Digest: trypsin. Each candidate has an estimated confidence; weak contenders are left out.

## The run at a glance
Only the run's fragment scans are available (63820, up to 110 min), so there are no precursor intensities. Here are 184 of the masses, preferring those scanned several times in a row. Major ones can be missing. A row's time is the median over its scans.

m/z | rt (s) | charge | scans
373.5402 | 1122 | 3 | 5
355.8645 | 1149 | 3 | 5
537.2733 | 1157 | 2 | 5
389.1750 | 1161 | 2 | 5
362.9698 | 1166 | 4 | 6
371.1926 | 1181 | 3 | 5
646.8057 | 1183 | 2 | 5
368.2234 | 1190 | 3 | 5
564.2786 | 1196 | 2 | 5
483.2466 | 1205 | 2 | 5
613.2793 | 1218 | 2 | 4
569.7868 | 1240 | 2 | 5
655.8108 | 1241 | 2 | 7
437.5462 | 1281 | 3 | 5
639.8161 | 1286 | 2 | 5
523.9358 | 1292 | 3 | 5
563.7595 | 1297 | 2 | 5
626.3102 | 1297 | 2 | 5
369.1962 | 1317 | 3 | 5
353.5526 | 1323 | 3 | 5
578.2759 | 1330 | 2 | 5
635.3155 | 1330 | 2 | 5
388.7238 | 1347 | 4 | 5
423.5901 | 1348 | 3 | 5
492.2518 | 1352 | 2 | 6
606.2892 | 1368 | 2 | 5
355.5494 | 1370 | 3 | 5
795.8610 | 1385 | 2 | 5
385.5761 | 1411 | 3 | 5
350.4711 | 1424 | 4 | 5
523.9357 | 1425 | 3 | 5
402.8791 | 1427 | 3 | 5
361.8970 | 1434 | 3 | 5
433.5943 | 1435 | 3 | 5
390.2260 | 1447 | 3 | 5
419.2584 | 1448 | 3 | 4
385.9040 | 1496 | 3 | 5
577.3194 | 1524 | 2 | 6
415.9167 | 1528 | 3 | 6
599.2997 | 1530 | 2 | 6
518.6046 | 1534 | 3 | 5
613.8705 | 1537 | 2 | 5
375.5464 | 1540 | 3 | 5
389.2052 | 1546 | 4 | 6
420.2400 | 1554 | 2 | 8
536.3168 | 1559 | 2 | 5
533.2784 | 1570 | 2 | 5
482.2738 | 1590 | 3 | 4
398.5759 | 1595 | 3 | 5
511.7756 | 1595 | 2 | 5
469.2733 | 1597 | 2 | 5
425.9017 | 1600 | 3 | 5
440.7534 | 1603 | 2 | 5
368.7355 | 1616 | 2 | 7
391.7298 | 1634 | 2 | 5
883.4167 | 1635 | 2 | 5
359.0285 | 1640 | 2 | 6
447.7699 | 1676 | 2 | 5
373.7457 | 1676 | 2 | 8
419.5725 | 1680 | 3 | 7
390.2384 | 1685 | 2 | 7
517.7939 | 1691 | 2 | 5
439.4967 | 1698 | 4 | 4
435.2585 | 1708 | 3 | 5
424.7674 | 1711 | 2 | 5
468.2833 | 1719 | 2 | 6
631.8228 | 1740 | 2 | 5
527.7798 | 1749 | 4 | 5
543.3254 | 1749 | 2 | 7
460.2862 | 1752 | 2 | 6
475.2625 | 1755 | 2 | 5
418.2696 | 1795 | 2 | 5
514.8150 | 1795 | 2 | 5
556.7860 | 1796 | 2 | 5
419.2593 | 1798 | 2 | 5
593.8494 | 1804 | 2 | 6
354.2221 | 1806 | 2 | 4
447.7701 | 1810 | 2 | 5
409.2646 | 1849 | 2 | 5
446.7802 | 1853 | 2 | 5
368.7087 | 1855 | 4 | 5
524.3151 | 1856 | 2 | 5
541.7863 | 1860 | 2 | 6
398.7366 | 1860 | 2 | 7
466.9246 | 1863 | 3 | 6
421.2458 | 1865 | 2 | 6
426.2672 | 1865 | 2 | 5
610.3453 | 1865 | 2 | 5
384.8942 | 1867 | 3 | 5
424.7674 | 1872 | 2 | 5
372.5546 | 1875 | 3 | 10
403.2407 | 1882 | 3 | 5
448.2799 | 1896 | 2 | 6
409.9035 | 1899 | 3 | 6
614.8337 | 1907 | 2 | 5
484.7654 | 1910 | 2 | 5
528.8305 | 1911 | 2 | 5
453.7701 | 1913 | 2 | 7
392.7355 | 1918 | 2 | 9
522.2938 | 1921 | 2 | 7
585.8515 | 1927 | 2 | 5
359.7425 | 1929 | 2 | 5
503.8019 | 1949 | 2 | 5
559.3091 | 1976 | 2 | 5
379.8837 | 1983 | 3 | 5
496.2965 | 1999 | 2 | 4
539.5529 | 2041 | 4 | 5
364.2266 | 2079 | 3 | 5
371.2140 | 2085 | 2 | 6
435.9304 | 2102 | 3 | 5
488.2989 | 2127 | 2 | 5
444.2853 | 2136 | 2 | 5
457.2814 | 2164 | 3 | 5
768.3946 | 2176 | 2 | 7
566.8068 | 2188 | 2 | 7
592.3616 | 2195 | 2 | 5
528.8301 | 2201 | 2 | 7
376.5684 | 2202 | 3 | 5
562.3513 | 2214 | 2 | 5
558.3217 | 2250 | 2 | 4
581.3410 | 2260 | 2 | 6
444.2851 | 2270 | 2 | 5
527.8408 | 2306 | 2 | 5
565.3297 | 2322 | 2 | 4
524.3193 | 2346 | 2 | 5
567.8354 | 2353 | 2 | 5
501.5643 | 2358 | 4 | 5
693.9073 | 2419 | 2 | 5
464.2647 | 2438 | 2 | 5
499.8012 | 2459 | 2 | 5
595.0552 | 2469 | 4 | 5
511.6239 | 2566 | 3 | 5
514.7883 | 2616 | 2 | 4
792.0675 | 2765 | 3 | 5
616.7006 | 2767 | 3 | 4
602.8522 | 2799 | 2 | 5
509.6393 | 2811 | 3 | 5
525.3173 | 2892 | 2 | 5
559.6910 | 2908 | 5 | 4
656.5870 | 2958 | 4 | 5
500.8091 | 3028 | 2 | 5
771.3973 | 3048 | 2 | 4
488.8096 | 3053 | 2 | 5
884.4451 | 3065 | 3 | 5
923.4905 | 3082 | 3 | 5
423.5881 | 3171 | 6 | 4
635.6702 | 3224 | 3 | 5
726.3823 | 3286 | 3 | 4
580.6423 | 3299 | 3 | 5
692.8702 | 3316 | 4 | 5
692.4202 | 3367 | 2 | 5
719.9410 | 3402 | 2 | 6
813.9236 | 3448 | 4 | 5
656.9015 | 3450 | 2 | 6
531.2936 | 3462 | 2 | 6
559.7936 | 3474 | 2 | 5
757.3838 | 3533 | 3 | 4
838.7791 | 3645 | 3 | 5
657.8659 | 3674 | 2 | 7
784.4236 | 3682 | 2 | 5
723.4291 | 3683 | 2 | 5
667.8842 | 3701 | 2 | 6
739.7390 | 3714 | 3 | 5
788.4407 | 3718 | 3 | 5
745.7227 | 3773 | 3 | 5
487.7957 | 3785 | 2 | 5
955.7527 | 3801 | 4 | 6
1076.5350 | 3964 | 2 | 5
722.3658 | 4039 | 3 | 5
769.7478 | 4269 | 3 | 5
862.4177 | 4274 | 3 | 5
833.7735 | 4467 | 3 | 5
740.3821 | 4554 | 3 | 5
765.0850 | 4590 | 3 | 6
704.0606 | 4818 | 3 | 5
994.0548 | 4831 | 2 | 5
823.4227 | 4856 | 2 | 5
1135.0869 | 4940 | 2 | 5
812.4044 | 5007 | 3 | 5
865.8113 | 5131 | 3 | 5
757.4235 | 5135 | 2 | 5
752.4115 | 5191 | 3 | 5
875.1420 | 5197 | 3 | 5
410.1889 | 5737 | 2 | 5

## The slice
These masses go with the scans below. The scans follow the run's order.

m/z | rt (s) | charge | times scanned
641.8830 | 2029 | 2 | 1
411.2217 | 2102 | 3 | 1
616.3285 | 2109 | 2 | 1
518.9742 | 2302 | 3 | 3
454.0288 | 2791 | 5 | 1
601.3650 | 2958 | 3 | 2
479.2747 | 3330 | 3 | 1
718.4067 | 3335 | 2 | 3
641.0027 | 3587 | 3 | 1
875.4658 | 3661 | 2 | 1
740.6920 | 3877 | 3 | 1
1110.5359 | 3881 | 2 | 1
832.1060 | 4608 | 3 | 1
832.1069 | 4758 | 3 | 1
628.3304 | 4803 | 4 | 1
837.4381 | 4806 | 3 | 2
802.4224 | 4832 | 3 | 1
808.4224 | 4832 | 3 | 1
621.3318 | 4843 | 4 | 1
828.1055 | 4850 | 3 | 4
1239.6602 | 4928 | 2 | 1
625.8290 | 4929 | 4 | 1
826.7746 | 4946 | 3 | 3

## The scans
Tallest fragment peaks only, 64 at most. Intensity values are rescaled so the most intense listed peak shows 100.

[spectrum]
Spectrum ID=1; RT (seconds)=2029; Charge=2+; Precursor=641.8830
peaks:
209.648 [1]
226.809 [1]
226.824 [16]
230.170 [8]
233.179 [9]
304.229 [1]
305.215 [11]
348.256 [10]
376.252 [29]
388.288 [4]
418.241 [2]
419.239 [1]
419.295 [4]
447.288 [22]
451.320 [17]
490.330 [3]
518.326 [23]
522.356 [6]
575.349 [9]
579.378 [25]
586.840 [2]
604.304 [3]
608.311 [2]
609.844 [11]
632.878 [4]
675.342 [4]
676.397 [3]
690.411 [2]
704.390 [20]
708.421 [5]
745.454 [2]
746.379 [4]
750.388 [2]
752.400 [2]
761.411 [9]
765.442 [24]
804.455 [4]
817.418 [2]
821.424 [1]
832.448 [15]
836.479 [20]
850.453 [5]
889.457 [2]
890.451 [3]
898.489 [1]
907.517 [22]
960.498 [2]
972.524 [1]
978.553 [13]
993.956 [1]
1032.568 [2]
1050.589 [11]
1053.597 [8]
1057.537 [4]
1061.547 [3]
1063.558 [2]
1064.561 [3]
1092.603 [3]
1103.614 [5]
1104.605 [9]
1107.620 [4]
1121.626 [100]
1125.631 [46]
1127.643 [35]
Peak identities: [(376.252, "b1"), (579.378, "y3"), (765.442, "y5"), (518.326, "b3"), (907.517, "y7"), (447.288, "b2"), (836.479, "y6"), (704.390, "b5"), (451.320, "y1"), (832.448, "b7"), (305.215, "tag ion"), (348.256, "a1"), (575.349, "b4"), (761.411, "b6"), (522.356, "y2"), (708.421, "y4"), (419.295, "a2"), (804.455, "a7"), (632.878, "precursor-H2O²⁺"), (676.397, "a5"), (490.330, "a3"), (690.411, "y4-H2O")]
Putative peptide: (tmtpro)-AAAGEGAK(tmtpro) (99%)

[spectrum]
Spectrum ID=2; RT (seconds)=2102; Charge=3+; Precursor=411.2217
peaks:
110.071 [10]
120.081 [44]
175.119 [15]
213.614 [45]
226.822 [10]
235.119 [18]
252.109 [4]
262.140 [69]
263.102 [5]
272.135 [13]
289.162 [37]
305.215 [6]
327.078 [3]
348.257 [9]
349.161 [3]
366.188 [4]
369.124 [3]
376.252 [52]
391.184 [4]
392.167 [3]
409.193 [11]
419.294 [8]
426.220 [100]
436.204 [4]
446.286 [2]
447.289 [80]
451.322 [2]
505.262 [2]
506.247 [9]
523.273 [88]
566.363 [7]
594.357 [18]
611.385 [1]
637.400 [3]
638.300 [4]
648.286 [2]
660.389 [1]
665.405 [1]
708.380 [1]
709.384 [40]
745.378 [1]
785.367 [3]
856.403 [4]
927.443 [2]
Peak identities: [(426.220, "y3"), (523.273, "y4"), (447.289, "b2"), (262.140, "y4²⁺"), (376.252, "b1"), (213.614, "y3²⁺"), (120.081, "imm. F"), (709.384, "b4"), (289.162, "y2"), (594.357, "b3"), (235.119, "int(PH)"), (175.119, "y1"), (272.135, "y2-NH3"), (409.193, "y3-NH3"), (110.071, "imm. H"), (506.247, "y4-NH3"), (348.257, "a1"), (419.294, "a2"), (566.363, "a3"), (305.215, "tag ion"), (263.102, "int(FD)"), (252.109, "int(HN)"), (638.300, "y5"), (856.403, "y7"), (349.161, "int(PHN)"), (785.367, "y6"), (505.262, "y4-H2O")]
Putative peptide: (tmtpro)-AAFDPHNR (99%)

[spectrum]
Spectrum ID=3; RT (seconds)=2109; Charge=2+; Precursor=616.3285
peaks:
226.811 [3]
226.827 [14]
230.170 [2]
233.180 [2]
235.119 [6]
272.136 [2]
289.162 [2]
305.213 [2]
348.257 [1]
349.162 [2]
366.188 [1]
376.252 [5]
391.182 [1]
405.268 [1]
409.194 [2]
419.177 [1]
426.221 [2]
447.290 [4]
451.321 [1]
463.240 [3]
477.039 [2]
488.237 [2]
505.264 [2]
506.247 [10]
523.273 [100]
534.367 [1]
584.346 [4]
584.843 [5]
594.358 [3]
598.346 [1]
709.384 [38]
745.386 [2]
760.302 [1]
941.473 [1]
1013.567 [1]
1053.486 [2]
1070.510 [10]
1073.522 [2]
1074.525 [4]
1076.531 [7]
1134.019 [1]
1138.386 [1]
The same neutral mass as scan 2, in a different charge state and at about the same time. Shared peaks include scan 2's b1, b2, b3, b4, y2, y3 and y4.
Peak identities: [(523.273, "y4"), (709.384, "b4"), (506.247, "y4-NH3"), (235.119, "int(PH)"), (376.252, "b1"), (447.290, "b2"), (594.358, "b3"), (409.194, "y3-NH3"), (349.162, "int(PHN)"), (272.136, "y2-NH3"), (505.264, "y4-H2O"), (289.162, "y2"), (305.213, "tag ion"), (426.221, "y3"), (348.257, "a1")]
Putative peptide: (tmtpro)-AAFDPHNR (99%)

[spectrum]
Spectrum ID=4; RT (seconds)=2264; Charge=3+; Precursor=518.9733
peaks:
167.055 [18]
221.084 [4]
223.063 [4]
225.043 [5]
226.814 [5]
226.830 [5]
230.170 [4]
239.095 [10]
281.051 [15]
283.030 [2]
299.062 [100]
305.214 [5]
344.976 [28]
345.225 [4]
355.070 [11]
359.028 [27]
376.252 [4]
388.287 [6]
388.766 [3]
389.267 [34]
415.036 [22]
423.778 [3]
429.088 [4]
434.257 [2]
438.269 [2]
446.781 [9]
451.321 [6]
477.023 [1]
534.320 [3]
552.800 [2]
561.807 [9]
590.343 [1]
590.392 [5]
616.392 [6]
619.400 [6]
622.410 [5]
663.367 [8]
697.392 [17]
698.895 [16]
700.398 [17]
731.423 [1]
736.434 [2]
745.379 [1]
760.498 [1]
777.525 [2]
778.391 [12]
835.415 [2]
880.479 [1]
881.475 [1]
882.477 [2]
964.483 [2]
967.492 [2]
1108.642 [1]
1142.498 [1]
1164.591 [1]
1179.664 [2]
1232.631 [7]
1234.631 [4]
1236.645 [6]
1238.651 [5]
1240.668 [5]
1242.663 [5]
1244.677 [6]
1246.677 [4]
Peak identities: [(389.267, "y4²⁺"), (778.391, "b5"), (446.781, "y5²⁺"), (663.367, "b4"), (451.321, "y1"), (305.214, "tag ion"), (590.392, "y2-NH3"), (376.252, "b1"), (534.320, "b3"), (777.525, "y4"), (552.800, "b8²⁺"), (835.415, "b6"), (438.269, "y5-NH3²⁺"), (1179.664, "y8"), (590.343, "y8²⁺"), (760.498, "y4-NH3"), (1108.642, "y7")]
Putative peptide: (tmtpro)-AASEN(deam)GIRK(tmtpro) (99%)

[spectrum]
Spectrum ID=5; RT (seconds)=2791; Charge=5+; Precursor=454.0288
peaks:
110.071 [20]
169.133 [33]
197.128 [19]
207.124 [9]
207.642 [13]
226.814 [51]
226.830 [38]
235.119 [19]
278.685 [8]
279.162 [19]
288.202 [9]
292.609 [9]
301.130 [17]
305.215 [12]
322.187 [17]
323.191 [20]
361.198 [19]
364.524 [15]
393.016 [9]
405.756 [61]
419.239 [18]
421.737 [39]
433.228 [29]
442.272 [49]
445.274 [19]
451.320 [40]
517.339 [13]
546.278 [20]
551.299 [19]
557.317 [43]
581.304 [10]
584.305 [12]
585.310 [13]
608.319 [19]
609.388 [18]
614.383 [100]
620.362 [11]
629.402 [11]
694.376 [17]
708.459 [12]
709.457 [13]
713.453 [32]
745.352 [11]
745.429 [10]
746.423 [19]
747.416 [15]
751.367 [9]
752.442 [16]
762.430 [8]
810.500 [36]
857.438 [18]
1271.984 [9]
Peak identities: [(442.272, "b1"), (557.317, "y4"), (421.737, "b5²⁺"), (110.071, "imm. H"), (546.278, "y8²⁺"), (361.198, "y2"), (279.162, "y4²⁺"), (857.438, "y6"), (694.376, "y5"), (364.524, "y8³⁺"), (305.215, "tag ion")]
Putative peptide: (tmtpro)-HIATDM(ox)ADPHYHPVWR (90%)

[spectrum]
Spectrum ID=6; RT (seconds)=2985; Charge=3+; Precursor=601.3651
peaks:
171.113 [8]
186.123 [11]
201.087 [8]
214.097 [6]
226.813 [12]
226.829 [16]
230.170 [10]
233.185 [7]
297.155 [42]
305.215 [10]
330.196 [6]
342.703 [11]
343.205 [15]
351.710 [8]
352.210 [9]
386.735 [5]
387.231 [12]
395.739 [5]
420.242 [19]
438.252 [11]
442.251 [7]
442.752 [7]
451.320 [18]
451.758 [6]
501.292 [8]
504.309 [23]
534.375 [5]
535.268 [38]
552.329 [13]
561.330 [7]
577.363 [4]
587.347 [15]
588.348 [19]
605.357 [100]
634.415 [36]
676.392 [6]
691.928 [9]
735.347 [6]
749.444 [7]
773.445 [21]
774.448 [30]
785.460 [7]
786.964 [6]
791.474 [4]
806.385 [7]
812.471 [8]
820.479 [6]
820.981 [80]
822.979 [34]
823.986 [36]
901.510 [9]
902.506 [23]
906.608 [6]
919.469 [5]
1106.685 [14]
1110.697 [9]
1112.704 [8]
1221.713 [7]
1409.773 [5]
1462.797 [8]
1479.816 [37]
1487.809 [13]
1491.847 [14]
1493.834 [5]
Peak identities: [(535.268, "b2"), (634.415, "y6²⁺"), (420.242, "b1"), (451.320, "y1"), (305.215, "tag ion"), (691.928, "y7²⁺"), (806.385, "b5"), (676.392, "b7²⁺"), (735.347, "b4"), (534.375, "y4²⁺"), (919.469, "b6")]
Putative peptide: (tmtpro)-DDAEALK(tmtpro)K(tmtpro) (99%)

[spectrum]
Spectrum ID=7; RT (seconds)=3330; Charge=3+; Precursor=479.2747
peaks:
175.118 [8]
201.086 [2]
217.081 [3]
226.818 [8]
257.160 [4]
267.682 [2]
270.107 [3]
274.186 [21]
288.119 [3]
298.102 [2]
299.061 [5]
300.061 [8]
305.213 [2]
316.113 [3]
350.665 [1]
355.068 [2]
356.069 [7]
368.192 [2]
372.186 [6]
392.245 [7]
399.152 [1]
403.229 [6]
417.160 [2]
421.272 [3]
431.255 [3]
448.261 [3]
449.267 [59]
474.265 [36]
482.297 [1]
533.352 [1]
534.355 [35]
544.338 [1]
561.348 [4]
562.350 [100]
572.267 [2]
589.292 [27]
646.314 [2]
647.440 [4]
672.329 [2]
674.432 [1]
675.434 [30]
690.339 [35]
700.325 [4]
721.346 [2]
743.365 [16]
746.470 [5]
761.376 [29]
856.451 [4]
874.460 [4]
Peak identities: [(562.350, "b3"), (449.267, "b2"), (474.265, "y4"), (690.339, "y6"), (534.355, "a3"), (675.434, "b4"), (761.376, "y7"), (589.292, "y5"), (274.186, "y2"), (743.365, "y7-H2O"), (175.118, "y1"), (392.245, "b1"), (403.229, "y3"), (372.186, "y7-H2O²⁺"), (746.470, "b5"), (856.451, "y8-H2O"), (257.160, "y2-NH3"), (647.440, "a4"), (874.460, "y8"), (431.255, "b2-H2O"), (217.081, "int(TD)"), (316.113, "int(DAE)"), (270.107, "int(ATD-H2O)"), (288.119, "int(ATD)"), (421.272, "a2"), (417.160, "int(TDAE)"), (298.102, "int(DAE-H2O)"), (201.086, "int(AE)"), (572.267, "y5-NH3"), (672.329, "y6-H2O"), (305.213, "tag ion"), (544.338, "b3-H2O")]
Putative peptide: (tmtpro)-SGILATDAEVR (99%)

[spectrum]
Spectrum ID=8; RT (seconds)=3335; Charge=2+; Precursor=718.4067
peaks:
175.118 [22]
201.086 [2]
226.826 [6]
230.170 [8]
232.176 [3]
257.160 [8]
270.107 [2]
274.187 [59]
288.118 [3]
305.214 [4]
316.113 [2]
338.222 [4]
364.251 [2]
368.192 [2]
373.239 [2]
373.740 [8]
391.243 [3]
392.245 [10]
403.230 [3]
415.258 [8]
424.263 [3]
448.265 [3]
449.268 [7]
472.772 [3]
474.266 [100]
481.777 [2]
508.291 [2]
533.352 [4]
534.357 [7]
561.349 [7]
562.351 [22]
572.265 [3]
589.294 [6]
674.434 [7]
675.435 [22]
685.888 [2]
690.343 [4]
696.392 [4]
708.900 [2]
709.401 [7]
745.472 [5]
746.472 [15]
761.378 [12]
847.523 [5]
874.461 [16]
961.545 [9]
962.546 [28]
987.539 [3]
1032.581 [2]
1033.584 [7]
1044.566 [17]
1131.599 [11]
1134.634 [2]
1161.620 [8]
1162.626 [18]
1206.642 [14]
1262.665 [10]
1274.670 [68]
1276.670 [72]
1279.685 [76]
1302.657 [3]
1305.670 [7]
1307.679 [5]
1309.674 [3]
The same neutral mass as scan 7, at another charge and at about the same time. The peaks in common include scan 7's y1, y2, y3, y4, y5, y6, y7 and y8.
Peak identities: [(474.266, "y4"), (274.187, "y2"), (962.546, "b7"), (675.435, "b4"), (175.118, "y1"), (562.351, "b3"), (1162.626, "b9"), (1044.566, "y10"), (874.461, "y8"), (746.472, "b5"), (761.378, "y7"), (392.245, "b1"), (257.160, "y2-NH3"), (709.401, "precursor-H2O²⁺"), (1033.584, "b8"), (534.357, "a3"), (449.268, "b2"), (589.294, "y5"), (847.523, "b6"), (690.343, "y6"), (305.214, "tag ion"), (403.230, "y3"), (987.539, "y9"), (572.265, "y5-NH3"), (288.118, "int(ATD)"), (1134.634, "a9"), (316.113, "int(DAE)"), (201.086, "int(AE)"), (270.107, "int(ATD-H2O)"), (364.251, "a1")]
Putative peptide: (tmtpro)-SGILATDAEVR (99%)

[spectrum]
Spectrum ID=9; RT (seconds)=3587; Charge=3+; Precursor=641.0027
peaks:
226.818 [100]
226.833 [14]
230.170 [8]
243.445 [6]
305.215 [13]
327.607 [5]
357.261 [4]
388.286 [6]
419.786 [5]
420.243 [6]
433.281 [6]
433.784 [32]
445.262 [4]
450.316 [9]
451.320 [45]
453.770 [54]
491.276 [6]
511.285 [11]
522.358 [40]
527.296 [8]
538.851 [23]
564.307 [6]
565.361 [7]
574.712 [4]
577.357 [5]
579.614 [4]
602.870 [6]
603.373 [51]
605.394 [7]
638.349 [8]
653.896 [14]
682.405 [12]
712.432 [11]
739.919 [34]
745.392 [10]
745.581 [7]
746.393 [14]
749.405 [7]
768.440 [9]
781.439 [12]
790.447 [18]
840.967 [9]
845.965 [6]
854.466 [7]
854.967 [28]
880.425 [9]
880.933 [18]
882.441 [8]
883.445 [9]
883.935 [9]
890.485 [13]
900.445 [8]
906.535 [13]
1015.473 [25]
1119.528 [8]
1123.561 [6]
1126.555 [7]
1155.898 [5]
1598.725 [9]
Peak identities: [(453.770, "y5²⁺"), (1015.473, "b6"), (305.215, "tag ion"), (906.535, "y5"), (511.285, "y6²⁺"), (883.445, "b5-H2O isotope"), (882.441, "b5-H2O"), (900.445, "b5"), (638.349, "b3"), (491.276, "b2"), (420.243, "b1"), (445.262, "y5-NH3²⁺")]
Putative peptide: (tmtpro)-DAFFDDPK(tmtpro)SDR (98%)

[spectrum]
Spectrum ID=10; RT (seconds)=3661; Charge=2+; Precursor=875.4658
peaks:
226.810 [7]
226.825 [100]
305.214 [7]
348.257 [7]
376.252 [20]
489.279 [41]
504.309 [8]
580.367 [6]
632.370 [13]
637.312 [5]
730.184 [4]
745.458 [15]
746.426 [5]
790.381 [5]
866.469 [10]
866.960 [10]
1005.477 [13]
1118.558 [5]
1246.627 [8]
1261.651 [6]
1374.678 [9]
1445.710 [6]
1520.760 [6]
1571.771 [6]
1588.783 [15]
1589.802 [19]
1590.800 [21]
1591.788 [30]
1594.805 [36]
Peak identities: [(489.279, "y4"), (376.252, "b1"), (745.458, "b4"), (632.370, "b3"), (1005.477, "y8"), (866.960, "precursor-NH3²⁺"), (1374.678, "y11"), (1246.627, "y10"), (504.309, "b2"), (305.214, "tag ion"), (348.257, "a1"), (1261.651, "b8"), (1445.710, "b10-NH3"), (790.381, "y6"), (1118.558, "y9")]
Putative peptide: (tmtpro)-AQQISQWDSNLR (99%)

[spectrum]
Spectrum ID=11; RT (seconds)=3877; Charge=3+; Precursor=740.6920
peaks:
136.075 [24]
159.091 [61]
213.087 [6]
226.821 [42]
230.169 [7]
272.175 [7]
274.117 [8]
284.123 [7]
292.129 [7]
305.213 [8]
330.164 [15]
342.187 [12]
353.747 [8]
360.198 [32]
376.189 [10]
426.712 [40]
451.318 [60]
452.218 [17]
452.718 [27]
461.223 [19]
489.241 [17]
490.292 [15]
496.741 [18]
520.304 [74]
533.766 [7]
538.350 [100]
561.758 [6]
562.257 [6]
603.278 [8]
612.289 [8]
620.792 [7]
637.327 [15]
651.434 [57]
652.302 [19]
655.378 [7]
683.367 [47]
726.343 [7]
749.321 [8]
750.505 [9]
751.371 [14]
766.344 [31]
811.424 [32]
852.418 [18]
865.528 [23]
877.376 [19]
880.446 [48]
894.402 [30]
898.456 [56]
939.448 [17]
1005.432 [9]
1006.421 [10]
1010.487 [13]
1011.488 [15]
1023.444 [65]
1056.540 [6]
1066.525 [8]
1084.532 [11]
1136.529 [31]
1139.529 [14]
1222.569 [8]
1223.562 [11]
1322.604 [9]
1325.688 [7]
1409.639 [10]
Peak identities: [(520.304, "b3"), (1023.444, "y8"), (159.091, "imm. W"), (898.456, "b6"), (880.446, "b6-H2O"), (683.367, "b4"), (360.198, "y3"), (811.424, "b5"), (766.344, "y6"), (1136.529, "y9"), (894.402, "y7"), (136.075, "imm. Y"), (652.302, "y5"), (877.376, "y7-NH3"), (489.241, "y4"), (342.187, "y3-H2O"), (1084.532, "b7"), (1006.421, "y8-NH3"), (1409.639, "y11"), (1005.432, "y8-H2O"), (1322.604, "y10"), (305.213, "tag ion"), (274.117, "int(SW)"), (1066.525, "b7-H2O"), (749.321, "y6-NH3"), (292.129, "int(YQ)"), (1056.540, "a7")]
Putative peptide: (tmtpro)-SGAYQSWIEQNYEGRQ (99%)
Likely co-fragmented peptide: (tmtpro)-GQM(ox)NTSAETIDVLSK(tmtpro)/3 at m/z 740.07, with y1 451.318, b2 490.292, y2 538.350, b3 637.327, y3 651.434, y4 750.505, b4 751.371, b5 852.418, y5 865.528, b6 939.448, b7 1010.487, b8 1139.529

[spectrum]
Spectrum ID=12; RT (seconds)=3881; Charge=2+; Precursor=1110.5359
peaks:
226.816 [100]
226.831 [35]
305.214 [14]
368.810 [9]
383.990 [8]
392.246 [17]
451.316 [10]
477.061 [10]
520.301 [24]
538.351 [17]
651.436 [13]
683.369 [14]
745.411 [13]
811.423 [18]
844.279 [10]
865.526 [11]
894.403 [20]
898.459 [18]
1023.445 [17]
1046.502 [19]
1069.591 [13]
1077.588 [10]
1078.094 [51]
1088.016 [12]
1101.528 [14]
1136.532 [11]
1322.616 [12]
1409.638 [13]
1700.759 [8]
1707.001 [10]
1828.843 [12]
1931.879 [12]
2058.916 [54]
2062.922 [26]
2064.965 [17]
The same neutral mass as scan 11, in a different charge state and at about the same time. The peaks in common include scan 11's b4, b5, b6, y7, y8, y9, y10 and y11.
Peak identities: [(520.301, "b3"), (894.403, "y7"), (811.423, "b5"), (898.459, "b6"), (392.246, "b1"), (1023.445, "y8"), (305.214, "tag ion"), (683.369, "b4"), (1101.528, "precursor-H2O²⁺"), (1409.638, "y11"), (1828.843, "y15"), (1322.616, "y10"), (1136.532, "y9"), (1700.759, "y13")]
Putative peptide: (tmtpro)-SGAYQSWIEQNYEGRQ (99%)

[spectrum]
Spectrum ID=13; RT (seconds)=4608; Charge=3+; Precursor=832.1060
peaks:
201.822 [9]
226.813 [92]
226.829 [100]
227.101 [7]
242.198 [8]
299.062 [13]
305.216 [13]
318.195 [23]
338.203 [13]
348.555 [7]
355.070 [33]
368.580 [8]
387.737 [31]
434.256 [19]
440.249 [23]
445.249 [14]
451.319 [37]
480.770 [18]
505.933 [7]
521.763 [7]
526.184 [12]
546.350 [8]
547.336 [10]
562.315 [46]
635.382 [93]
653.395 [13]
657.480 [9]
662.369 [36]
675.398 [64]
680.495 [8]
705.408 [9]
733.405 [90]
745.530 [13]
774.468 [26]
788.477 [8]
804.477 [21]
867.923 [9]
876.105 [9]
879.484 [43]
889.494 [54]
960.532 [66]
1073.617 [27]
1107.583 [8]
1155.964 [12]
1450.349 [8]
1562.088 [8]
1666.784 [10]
Peak identities: [(635.382, "y2-H2O"), (960.532, "b7"), (675.398, "b4"), (889.494, "b6"), (562.315, "b3"), (879.484, "y4"), (451.319, "y1"), (1073.617, "b8"), (774.468, "b5"), (440.249, "y4²⁺"), (305.216, "tag ion"), (653.395, "y2"), (1107.583, "y6")]
Putative peptide: (tmtpro)-AADLVDALGQENNPEW(ox)K(tmtpro) (75%) / none of these (25%)

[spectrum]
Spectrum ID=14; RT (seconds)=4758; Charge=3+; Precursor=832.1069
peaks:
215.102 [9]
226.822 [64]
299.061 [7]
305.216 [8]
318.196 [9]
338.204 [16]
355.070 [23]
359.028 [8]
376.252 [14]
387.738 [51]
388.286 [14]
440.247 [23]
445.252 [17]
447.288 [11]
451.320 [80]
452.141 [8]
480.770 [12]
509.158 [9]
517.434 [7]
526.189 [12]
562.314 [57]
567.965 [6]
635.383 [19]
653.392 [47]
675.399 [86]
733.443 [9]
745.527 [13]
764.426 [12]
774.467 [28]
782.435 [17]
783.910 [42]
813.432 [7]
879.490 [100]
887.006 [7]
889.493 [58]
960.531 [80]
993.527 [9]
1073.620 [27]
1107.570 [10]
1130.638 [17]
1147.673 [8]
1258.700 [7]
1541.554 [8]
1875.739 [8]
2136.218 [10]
Peak identities: [(879.490, "y4"), (675.399, "b4"), (451.320, "y1"), (960.531, "b7"), (889.493, "b6"), (562.314, "b3"), (653.392, "y2"), (774.467, "b5"), (1073.620, "b8"), (440.247, "y4²⁺"), (635.383, "y2-H2O"), (782.435, "y3"), (1130.638, "b9"), (376.252, "b1"), (764.426, "y3-H2O"), (447.288, "b2"), (1107.570, "y6"), (215.102, "int(VD)"), (993.527, "y5"), (305.216, "tag ion"), (1258.700, "b10")]
Putative peptide: (tmtpro)-AADLVDALGQENNPEW(ox)K(tmtpro) (90%)

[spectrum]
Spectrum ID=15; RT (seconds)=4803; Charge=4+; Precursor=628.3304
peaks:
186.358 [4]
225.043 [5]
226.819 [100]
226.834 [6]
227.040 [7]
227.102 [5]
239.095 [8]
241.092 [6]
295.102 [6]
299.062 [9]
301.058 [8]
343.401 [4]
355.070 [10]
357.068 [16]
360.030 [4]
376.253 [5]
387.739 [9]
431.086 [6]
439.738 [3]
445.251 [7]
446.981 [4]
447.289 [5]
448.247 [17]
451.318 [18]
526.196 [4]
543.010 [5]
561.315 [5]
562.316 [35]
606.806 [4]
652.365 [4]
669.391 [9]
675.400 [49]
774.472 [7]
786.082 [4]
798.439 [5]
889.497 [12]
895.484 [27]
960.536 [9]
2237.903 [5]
Against scan 14, the neutral mass is about 15.99 Da heavier. Recurring here: scan 14's b1, b2, b3, b4, b5, b6, b7 and y1. Moved by the same mass, divided by the ion's charge: scan 14's y2 to 669.391, y3 to 798.439, y4 to 895.484, y4²⁺ to 448.247.
Peak identities: [(675.400, "b4"), (562.316, "b3"), (895.484, "y4"), (451.318, "y1"), (448.247, "y4²⁺"), (889.497, "b6"), (669.391, "y2"), (960.536, "b7"), (774.472, "b5"), (798.439, "y3"), (227.102, "int(PE)"), (447.289, "b2"), (376.253, "b1"), (652.365, "y2-NH3"), (439.738, "y4-NH3²⁺")]
Putative peptide: (tmtpro)-AADLVDALGQENNPEW(diox)K(tmtpro) (90%)

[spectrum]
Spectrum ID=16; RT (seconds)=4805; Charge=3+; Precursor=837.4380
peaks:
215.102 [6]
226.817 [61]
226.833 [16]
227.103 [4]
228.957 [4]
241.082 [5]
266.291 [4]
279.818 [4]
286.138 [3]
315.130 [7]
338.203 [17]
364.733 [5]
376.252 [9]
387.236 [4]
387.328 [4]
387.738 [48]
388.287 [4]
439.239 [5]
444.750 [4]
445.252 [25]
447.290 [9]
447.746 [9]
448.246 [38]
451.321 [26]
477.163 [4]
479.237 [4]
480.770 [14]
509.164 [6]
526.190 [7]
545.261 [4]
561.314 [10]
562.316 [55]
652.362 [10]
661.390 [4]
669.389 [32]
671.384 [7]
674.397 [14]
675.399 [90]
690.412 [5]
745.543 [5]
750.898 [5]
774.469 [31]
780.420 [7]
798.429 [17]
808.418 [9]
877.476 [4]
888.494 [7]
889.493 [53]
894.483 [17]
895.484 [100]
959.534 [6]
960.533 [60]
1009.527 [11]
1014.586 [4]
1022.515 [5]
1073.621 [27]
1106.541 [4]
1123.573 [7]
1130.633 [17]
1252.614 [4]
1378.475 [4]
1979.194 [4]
Same neutral mass as scan 15, at another charge and at about the same time. The peaks in common include scan 15's b5, b6, b7, y1, y2, y3, y4 and y4²⁺.
Peak identities: [(895.484, "y4"), (675.399, "b4"), (960.533, "b7"), (562.316, "b3"), (889.493, "b6"), (448.246, "y4²⁺"), (669.389, "y2"), (774.469, "b5"), (1073.621, "b8"), (451.321, "y1"), (798.429, "y3"), (1130.633, "b9"), (1009.527, "y5"), (652.362, "y2-NH3"), (447.290, "b2"), (376.252, "b1"), (1123.573, "y6"), (315.130, "int(GQE)"), (780.420, "y3-H2O"), (215.102, "int(VD)"), (439.239, "y4-H2O²⁺"), (1106.541, "y6-NH3"), (1252.614, "y7"), (227.103, "int(PE)"), (877.476, "y4-H2O"), (286.138, "int(VDA)")]
Putative peptide: (tmtpro)-AADLVDALGQENNPEW(diox)K(tmtpro) (90%)

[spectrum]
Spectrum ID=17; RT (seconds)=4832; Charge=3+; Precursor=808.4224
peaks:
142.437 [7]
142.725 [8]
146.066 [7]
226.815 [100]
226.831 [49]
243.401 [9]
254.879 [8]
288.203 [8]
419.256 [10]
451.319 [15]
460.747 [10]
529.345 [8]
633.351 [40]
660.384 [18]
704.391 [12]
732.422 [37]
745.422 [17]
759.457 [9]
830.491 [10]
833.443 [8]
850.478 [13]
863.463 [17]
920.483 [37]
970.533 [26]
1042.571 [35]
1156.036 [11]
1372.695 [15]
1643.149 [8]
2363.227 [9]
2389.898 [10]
Peak identities: [(633.351, "b3"), (732.422, "b4"), (1042.571, "y9"), (660.384, "y5"), (1372.695, "y13"), (830.491, "y7"), (759.457, "y6"), (529.345, "y4")]
Putative peptide: (tmtpro)-QAEVM(ox)GIGGTDPDAVMLIQR selected as M+2 (65%) / (tmtpro)-QAEVMGIGGTDP(ox)DAVMLIQR selected as M+2 (25%)
These differ only in where the modification sits.

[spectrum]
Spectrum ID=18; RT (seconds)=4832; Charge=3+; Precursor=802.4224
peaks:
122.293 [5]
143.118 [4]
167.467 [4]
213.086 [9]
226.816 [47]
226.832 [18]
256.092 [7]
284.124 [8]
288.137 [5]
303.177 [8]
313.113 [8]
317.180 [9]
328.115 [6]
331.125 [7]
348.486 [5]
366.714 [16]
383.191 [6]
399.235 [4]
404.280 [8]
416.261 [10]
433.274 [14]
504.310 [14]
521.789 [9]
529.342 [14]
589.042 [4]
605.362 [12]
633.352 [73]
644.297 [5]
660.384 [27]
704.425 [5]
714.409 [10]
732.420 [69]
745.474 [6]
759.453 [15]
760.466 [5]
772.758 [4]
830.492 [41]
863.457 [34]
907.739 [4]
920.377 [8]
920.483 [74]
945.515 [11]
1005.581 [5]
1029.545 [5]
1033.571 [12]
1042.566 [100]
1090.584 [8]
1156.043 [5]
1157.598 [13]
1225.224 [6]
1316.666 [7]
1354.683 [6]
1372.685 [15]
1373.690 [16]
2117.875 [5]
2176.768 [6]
Peak identities: [(1042.566, "y9"), (920.483, "b6"), (633.352, "b3"), (732.420, "b4"), (830.492, "y7"), (863.457, "b5"), (660.384, "y5"), (1373.690, "y13 isotope"), (1372.685, "y13"), (759.453, "y6"), (433.274, "b1"), (504.310, "b2"), (529.342, "y4"), (1157.598, "y10"), (1033.571, "b7"), (605.362, "a3"), (945.515, "y8"), (416.261, "y3"), (714.409, "b4-H2O"), (521.789, "y9²⁺"), (213.086, "int(DP)"), (1090.584, "b8"), (284.124, "int(PDA)"), (303.177, "y2"), (331.125, "int(GGTD)"), (1354.683, "y13-H2O"), (383.191, "int(PDAV)"), (328.115, "int(DPD)"), (288.137, "int(VMG)"), (704.425, "a4"), (399.235, "y3-NH3")]
Putative peptide: (tmtpro)-QAEVMGIGGTDPDAVMLIQR (99%)

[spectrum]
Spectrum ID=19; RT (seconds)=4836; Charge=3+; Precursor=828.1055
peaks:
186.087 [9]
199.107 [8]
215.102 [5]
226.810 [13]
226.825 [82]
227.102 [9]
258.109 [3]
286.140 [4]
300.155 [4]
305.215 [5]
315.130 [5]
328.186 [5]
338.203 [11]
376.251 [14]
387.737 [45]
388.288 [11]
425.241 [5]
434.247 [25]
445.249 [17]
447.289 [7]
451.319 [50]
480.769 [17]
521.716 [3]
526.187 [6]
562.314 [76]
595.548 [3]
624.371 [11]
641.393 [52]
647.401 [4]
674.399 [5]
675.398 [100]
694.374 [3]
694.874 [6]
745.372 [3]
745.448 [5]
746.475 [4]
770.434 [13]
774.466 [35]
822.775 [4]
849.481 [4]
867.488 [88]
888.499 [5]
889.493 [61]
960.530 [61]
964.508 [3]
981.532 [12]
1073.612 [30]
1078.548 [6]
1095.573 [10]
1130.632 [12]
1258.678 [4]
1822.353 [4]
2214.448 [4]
Relative to scan 14, the neutral mass is about 12.00 Da lighter. The peaks in common include scan 14's b3, b4, b5, b6, b7, b8, b9 and y1. Moved by the same mass, divided by the ion's charge: scan 14's y2 to 641.393, y3 to 770.434, y4 to 867.488, y4²⁺ to 434.247, y5 to 981.532.
Peak identities: [(675.398, "b4"), (867.488, "y4"), (562.314, "b3"), (960.530, "b7"), (889.493, "b6"), (641.393, "y2"), (451.319, "y1"), (774.466, "b5"), (1073.612, "b8"), (434.247, "y4²⁺"), (376.251, "b1"), (770.434, "y3"), (1130.632, "b9"), (981.532, "y5"), (624.371, "y2-NH3"), (1095.573, "y6"), (186.087, "int(GQ)"), (227.102, "int(PE)"), (199.107, "int(PE-CO)"), (447.289, "b2"), (1078.548, "y6-NH3"), (315.130, "int(GQE)"), (328.186, "int(DLV)"), (425.241, "y4-H2O²⁺"), (305.215, "tag ion"), (215.102, "int(VD)"), (746.475, "a5"), (300.155, "int(ADL)"), (849.481, "y4-H2O"), (647.401, "a4"), (286.140, "int(VDA)"), (964.508, "y5-NH3"), (258.109, "int(QE)")]
Putative peptide: (tmtpro)-AADLVDALGQENNPEW(kyn)K(tmtpro) (90%)

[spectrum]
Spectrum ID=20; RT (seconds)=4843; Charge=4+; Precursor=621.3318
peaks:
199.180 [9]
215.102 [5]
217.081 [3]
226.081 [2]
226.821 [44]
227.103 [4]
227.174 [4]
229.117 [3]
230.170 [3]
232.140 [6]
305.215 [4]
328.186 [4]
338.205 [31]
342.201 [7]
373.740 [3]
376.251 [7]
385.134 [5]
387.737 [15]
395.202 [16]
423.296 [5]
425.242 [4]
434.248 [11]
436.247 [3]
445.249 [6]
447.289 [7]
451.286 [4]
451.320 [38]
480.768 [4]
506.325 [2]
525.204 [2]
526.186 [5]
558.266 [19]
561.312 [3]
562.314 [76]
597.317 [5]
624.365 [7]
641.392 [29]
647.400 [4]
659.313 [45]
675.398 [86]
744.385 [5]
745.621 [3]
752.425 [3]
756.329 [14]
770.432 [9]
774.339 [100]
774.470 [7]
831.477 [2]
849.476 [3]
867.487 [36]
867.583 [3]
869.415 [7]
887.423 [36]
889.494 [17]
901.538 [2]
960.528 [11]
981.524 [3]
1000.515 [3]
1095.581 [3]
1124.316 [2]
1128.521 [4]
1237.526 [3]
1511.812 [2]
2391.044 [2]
Same neutral mass as scan 19, in a different charge state and at about the same time. Shared peaks include scan 19's b7, y1, y2, y3, y4, y4²⁺, y5 and y6.
Peak identities: [(675.398, "b4"), (562.314, "b3"), (451.320, "y1"), (867.487, "y4"), (641.392, "y2"), (889.494, "b6"), (434.248, "y4²⁺"), (960.528, "b7"), (770.432, "y3"), (447.289, "b2"), (376.251, "b1"), (624.365, "y2-NH3"), (774.470, "b5"), (215.102, "int(VD)"), (647.400, "a4"), (227.103, "int(PE)"), (305.215, "tag ion"), (328.186, "int(DLV)"), (425.242, "y4-H2O²⁺"), (229.117, "int(DL)"), (752.425, "y3-H2O"), (849.476, "y4-H2O"), (981.524, "y5"), (1095.581, "y6")]
Putative peptide: (tmtpro)-AADLVDALGQENNPEW(kyn)K(tmtpro) (90%)

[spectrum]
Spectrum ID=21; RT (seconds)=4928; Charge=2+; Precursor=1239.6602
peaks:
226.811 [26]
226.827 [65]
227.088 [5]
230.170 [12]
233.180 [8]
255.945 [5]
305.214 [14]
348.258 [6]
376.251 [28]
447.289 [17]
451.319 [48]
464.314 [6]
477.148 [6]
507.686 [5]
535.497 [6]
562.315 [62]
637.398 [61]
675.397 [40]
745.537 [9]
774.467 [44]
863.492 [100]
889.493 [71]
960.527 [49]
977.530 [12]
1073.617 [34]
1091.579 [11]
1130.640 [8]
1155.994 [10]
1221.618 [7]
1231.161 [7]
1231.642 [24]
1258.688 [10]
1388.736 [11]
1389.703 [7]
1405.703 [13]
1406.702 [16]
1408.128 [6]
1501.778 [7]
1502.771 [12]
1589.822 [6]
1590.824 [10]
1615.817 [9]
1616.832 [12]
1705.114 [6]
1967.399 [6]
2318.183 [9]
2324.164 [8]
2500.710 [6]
Compared with scan 19, the neutral mass is about 3.99 Da lighter. Shared peaks include scan 19's b3, b4, b5, b6, b7, b8, b9 and y1. Shifted by that mass: that scan's y2 to 637.398, y4 to 863.492, y5 to 977.530, y6 to 1091.579.
Peak identities: [(863.492, "y4"), (889.493, "b6"), (562.315, "b3"), (637.398, "y2"), (960.527, "b7"), (451.319, "y1"), (774.467, "b5"), (675.397, "b4"), (1073.617, "b8"), (376.251, "b1"), (447.289, "b2"), (1406.702, "y9 isotope"), (305.214, "tag ion"), (1405.703, "y9"), (1502.771, "b12 isotope"), (977.530, "y5"), (1616.832, "b13 isotope"), (1091.579, "y6"), (1258.688, "b10"), (1590.824, "y11 isotope"), (1615.817, "b13"), (1130.640, "b9"), (1501.778, "b12"), (1589.822, "y11"), (348.258, "a1")]
Putative peptide: (tmtpro)-AADLVDALGQENNPEWK(tmtpro) (99%)

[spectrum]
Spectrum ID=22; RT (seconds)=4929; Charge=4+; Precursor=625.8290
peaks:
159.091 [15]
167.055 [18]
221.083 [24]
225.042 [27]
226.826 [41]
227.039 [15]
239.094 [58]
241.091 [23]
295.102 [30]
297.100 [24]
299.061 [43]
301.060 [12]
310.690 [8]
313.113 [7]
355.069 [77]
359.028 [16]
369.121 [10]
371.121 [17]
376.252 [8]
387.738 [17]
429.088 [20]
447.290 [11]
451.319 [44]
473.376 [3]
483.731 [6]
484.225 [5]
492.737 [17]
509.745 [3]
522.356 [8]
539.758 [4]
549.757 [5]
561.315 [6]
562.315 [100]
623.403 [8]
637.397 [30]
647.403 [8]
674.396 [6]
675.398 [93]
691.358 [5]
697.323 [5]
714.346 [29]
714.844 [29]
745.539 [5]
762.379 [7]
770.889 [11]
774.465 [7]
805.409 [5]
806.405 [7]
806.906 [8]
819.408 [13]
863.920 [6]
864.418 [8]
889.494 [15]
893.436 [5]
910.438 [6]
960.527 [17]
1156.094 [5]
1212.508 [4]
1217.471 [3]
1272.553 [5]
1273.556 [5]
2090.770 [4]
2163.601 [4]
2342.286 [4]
Relative to scan 21, the neutral mass is about 21.98 Da heavier. The peaks in common include that scan's b2, b3, b4, b5, b6, b7, y1 and y2.
Peak identities: [(562.315, "b3"), (675.398, "b4"), (451.319, "y1"), (637.397, "y2"), (714.844, "y9²⁺ isotope"), (714.346, "y9²⁺"), (960.527, "b7"), (159.091, "imm. W"), (889.494, "b6"), (770.889, "y10²⁺"), (447.290, "b2"), (647.403, "a4"), (376.252, "b1"), (310.690, "y2-NH3²⁺"), (806.906, "y11²⁺ isotope"), (864.418, "y12²⁺ isotope"), (762.379, "y10-NH3²⁺"), (806.405, "y11²⁺"), (774.465, "b5"), (863.920, "y12²⁺")]
Putative peptide: (tmtpro)-AADLVDALGQENNPEWK(tmtpro), carrying a sodium ion in place of a proton (+21.982 Da) at an undetermined site (90%)

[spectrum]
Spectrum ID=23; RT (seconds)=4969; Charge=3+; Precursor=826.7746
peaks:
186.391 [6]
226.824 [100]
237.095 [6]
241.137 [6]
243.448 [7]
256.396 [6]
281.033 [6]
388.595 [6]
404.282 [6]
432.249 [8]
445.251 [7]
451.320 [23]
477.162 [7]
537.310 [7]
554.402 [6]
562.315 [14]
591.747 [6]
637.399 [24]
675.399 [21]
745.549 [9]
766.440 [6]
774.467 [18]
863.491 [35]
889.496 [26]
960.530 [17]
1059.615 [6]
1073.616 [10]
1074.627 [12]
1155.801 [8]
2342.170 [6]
The same neutral mass as scan 21, in a different charge state. Recurring here: scan 21's b4, b5, b6, b7, b8, y1, y2 and y4.
Peak identities: [(863.491, "y4"), (889.496, "b6"), (637.399, "y2"), (451.320, "y1"), (675.399, "b4"), (774.467, "b5"), (960.530, "b7"), (562.315, "b3"), (1074.627, "b8 isotope"), (1073.616, "b8"), (432.249, "y4²⁺"), (766.440, "y3")]
Putative peptide: (tmtpro)-AADLVDALGQENNPEWK(tmtpro) (99%)

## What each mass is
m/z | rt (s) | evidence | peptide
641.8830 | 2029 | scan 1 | (tmtpro)-AAAGEGAK(tmtpro)
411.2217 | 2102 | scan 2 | (tmtpro)-AAFDPHNR
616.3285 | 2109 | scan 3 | (tmtpro)-AAFDPHNR
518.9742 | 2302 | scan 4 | (tmtpro)-AASEN(deam)GIRK(tmtpro)
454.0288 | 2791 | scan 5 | (tmtpro)-HIATDM(ox)ADPHYHPVWR
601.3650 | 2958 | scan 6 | (tmtpro)-DDAEALK(tmtpro)K(tmtpro)
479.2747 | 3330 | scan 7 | (tmtpro)-SGILATDAEVR
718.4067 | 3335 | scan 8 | (tmtpro)-SGILATDAEVR
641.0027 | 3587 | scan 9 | (tmtpro)-DAFFDDPK(tmtpro)SDR
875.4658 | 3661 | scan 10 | (tmtpro)-AQQISQWDSNLR
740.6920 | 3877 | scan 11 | (tmtpro)-SGAYQSWIEQNYEGRQ
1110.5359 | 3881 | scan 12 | (tmtpro)-SGAYQSWIEQNYEGRQ
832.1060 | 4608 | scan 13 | (tmtpro)-AADLVDALGQENNPEW(ox)K(tmtpro) (uncertain)
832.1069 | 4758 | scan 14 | (tmtpro)-AADLVDALGQENNPEW(ox)K(tmtpro)
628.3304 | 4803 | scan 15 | (tmtpro)-AADLVDALGQENNPEW(diox)K(tmtpro)
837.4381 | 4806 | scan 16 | (tmtpro)-AADLVDALGQENNPEW(diox)K(tmtpro)
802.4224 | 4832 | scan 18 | (tmtpro)-QAEVMGIGGTDPDAVMLIQR
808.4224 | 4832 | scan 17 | (tmtpro)-QAEVM(ox)GIGGTDPDAVMLIQR selected as M+2 (site uncertain)
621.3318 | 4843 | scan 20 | (tmtpro)-AADLVDALGQENNPEW(kyn)K(tmtpro)
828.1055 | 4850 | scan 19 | (tmtpro)-AADLVDALGQENNPEW(kyn)K(tmtpro)
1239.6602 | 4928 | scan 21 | (tmtpro)-AADLVDALGQENNPEWK(tmtpro)
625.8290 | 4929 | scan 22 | (tmtpro)-AADLVDALGQENNPEWK(tmtpro) with a sodium ion in place of a proton (+21.982 Da); the site is not settled
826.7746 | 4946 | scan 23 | (tmtpro)-AADLVDALGQENNPEWK(tmtpro)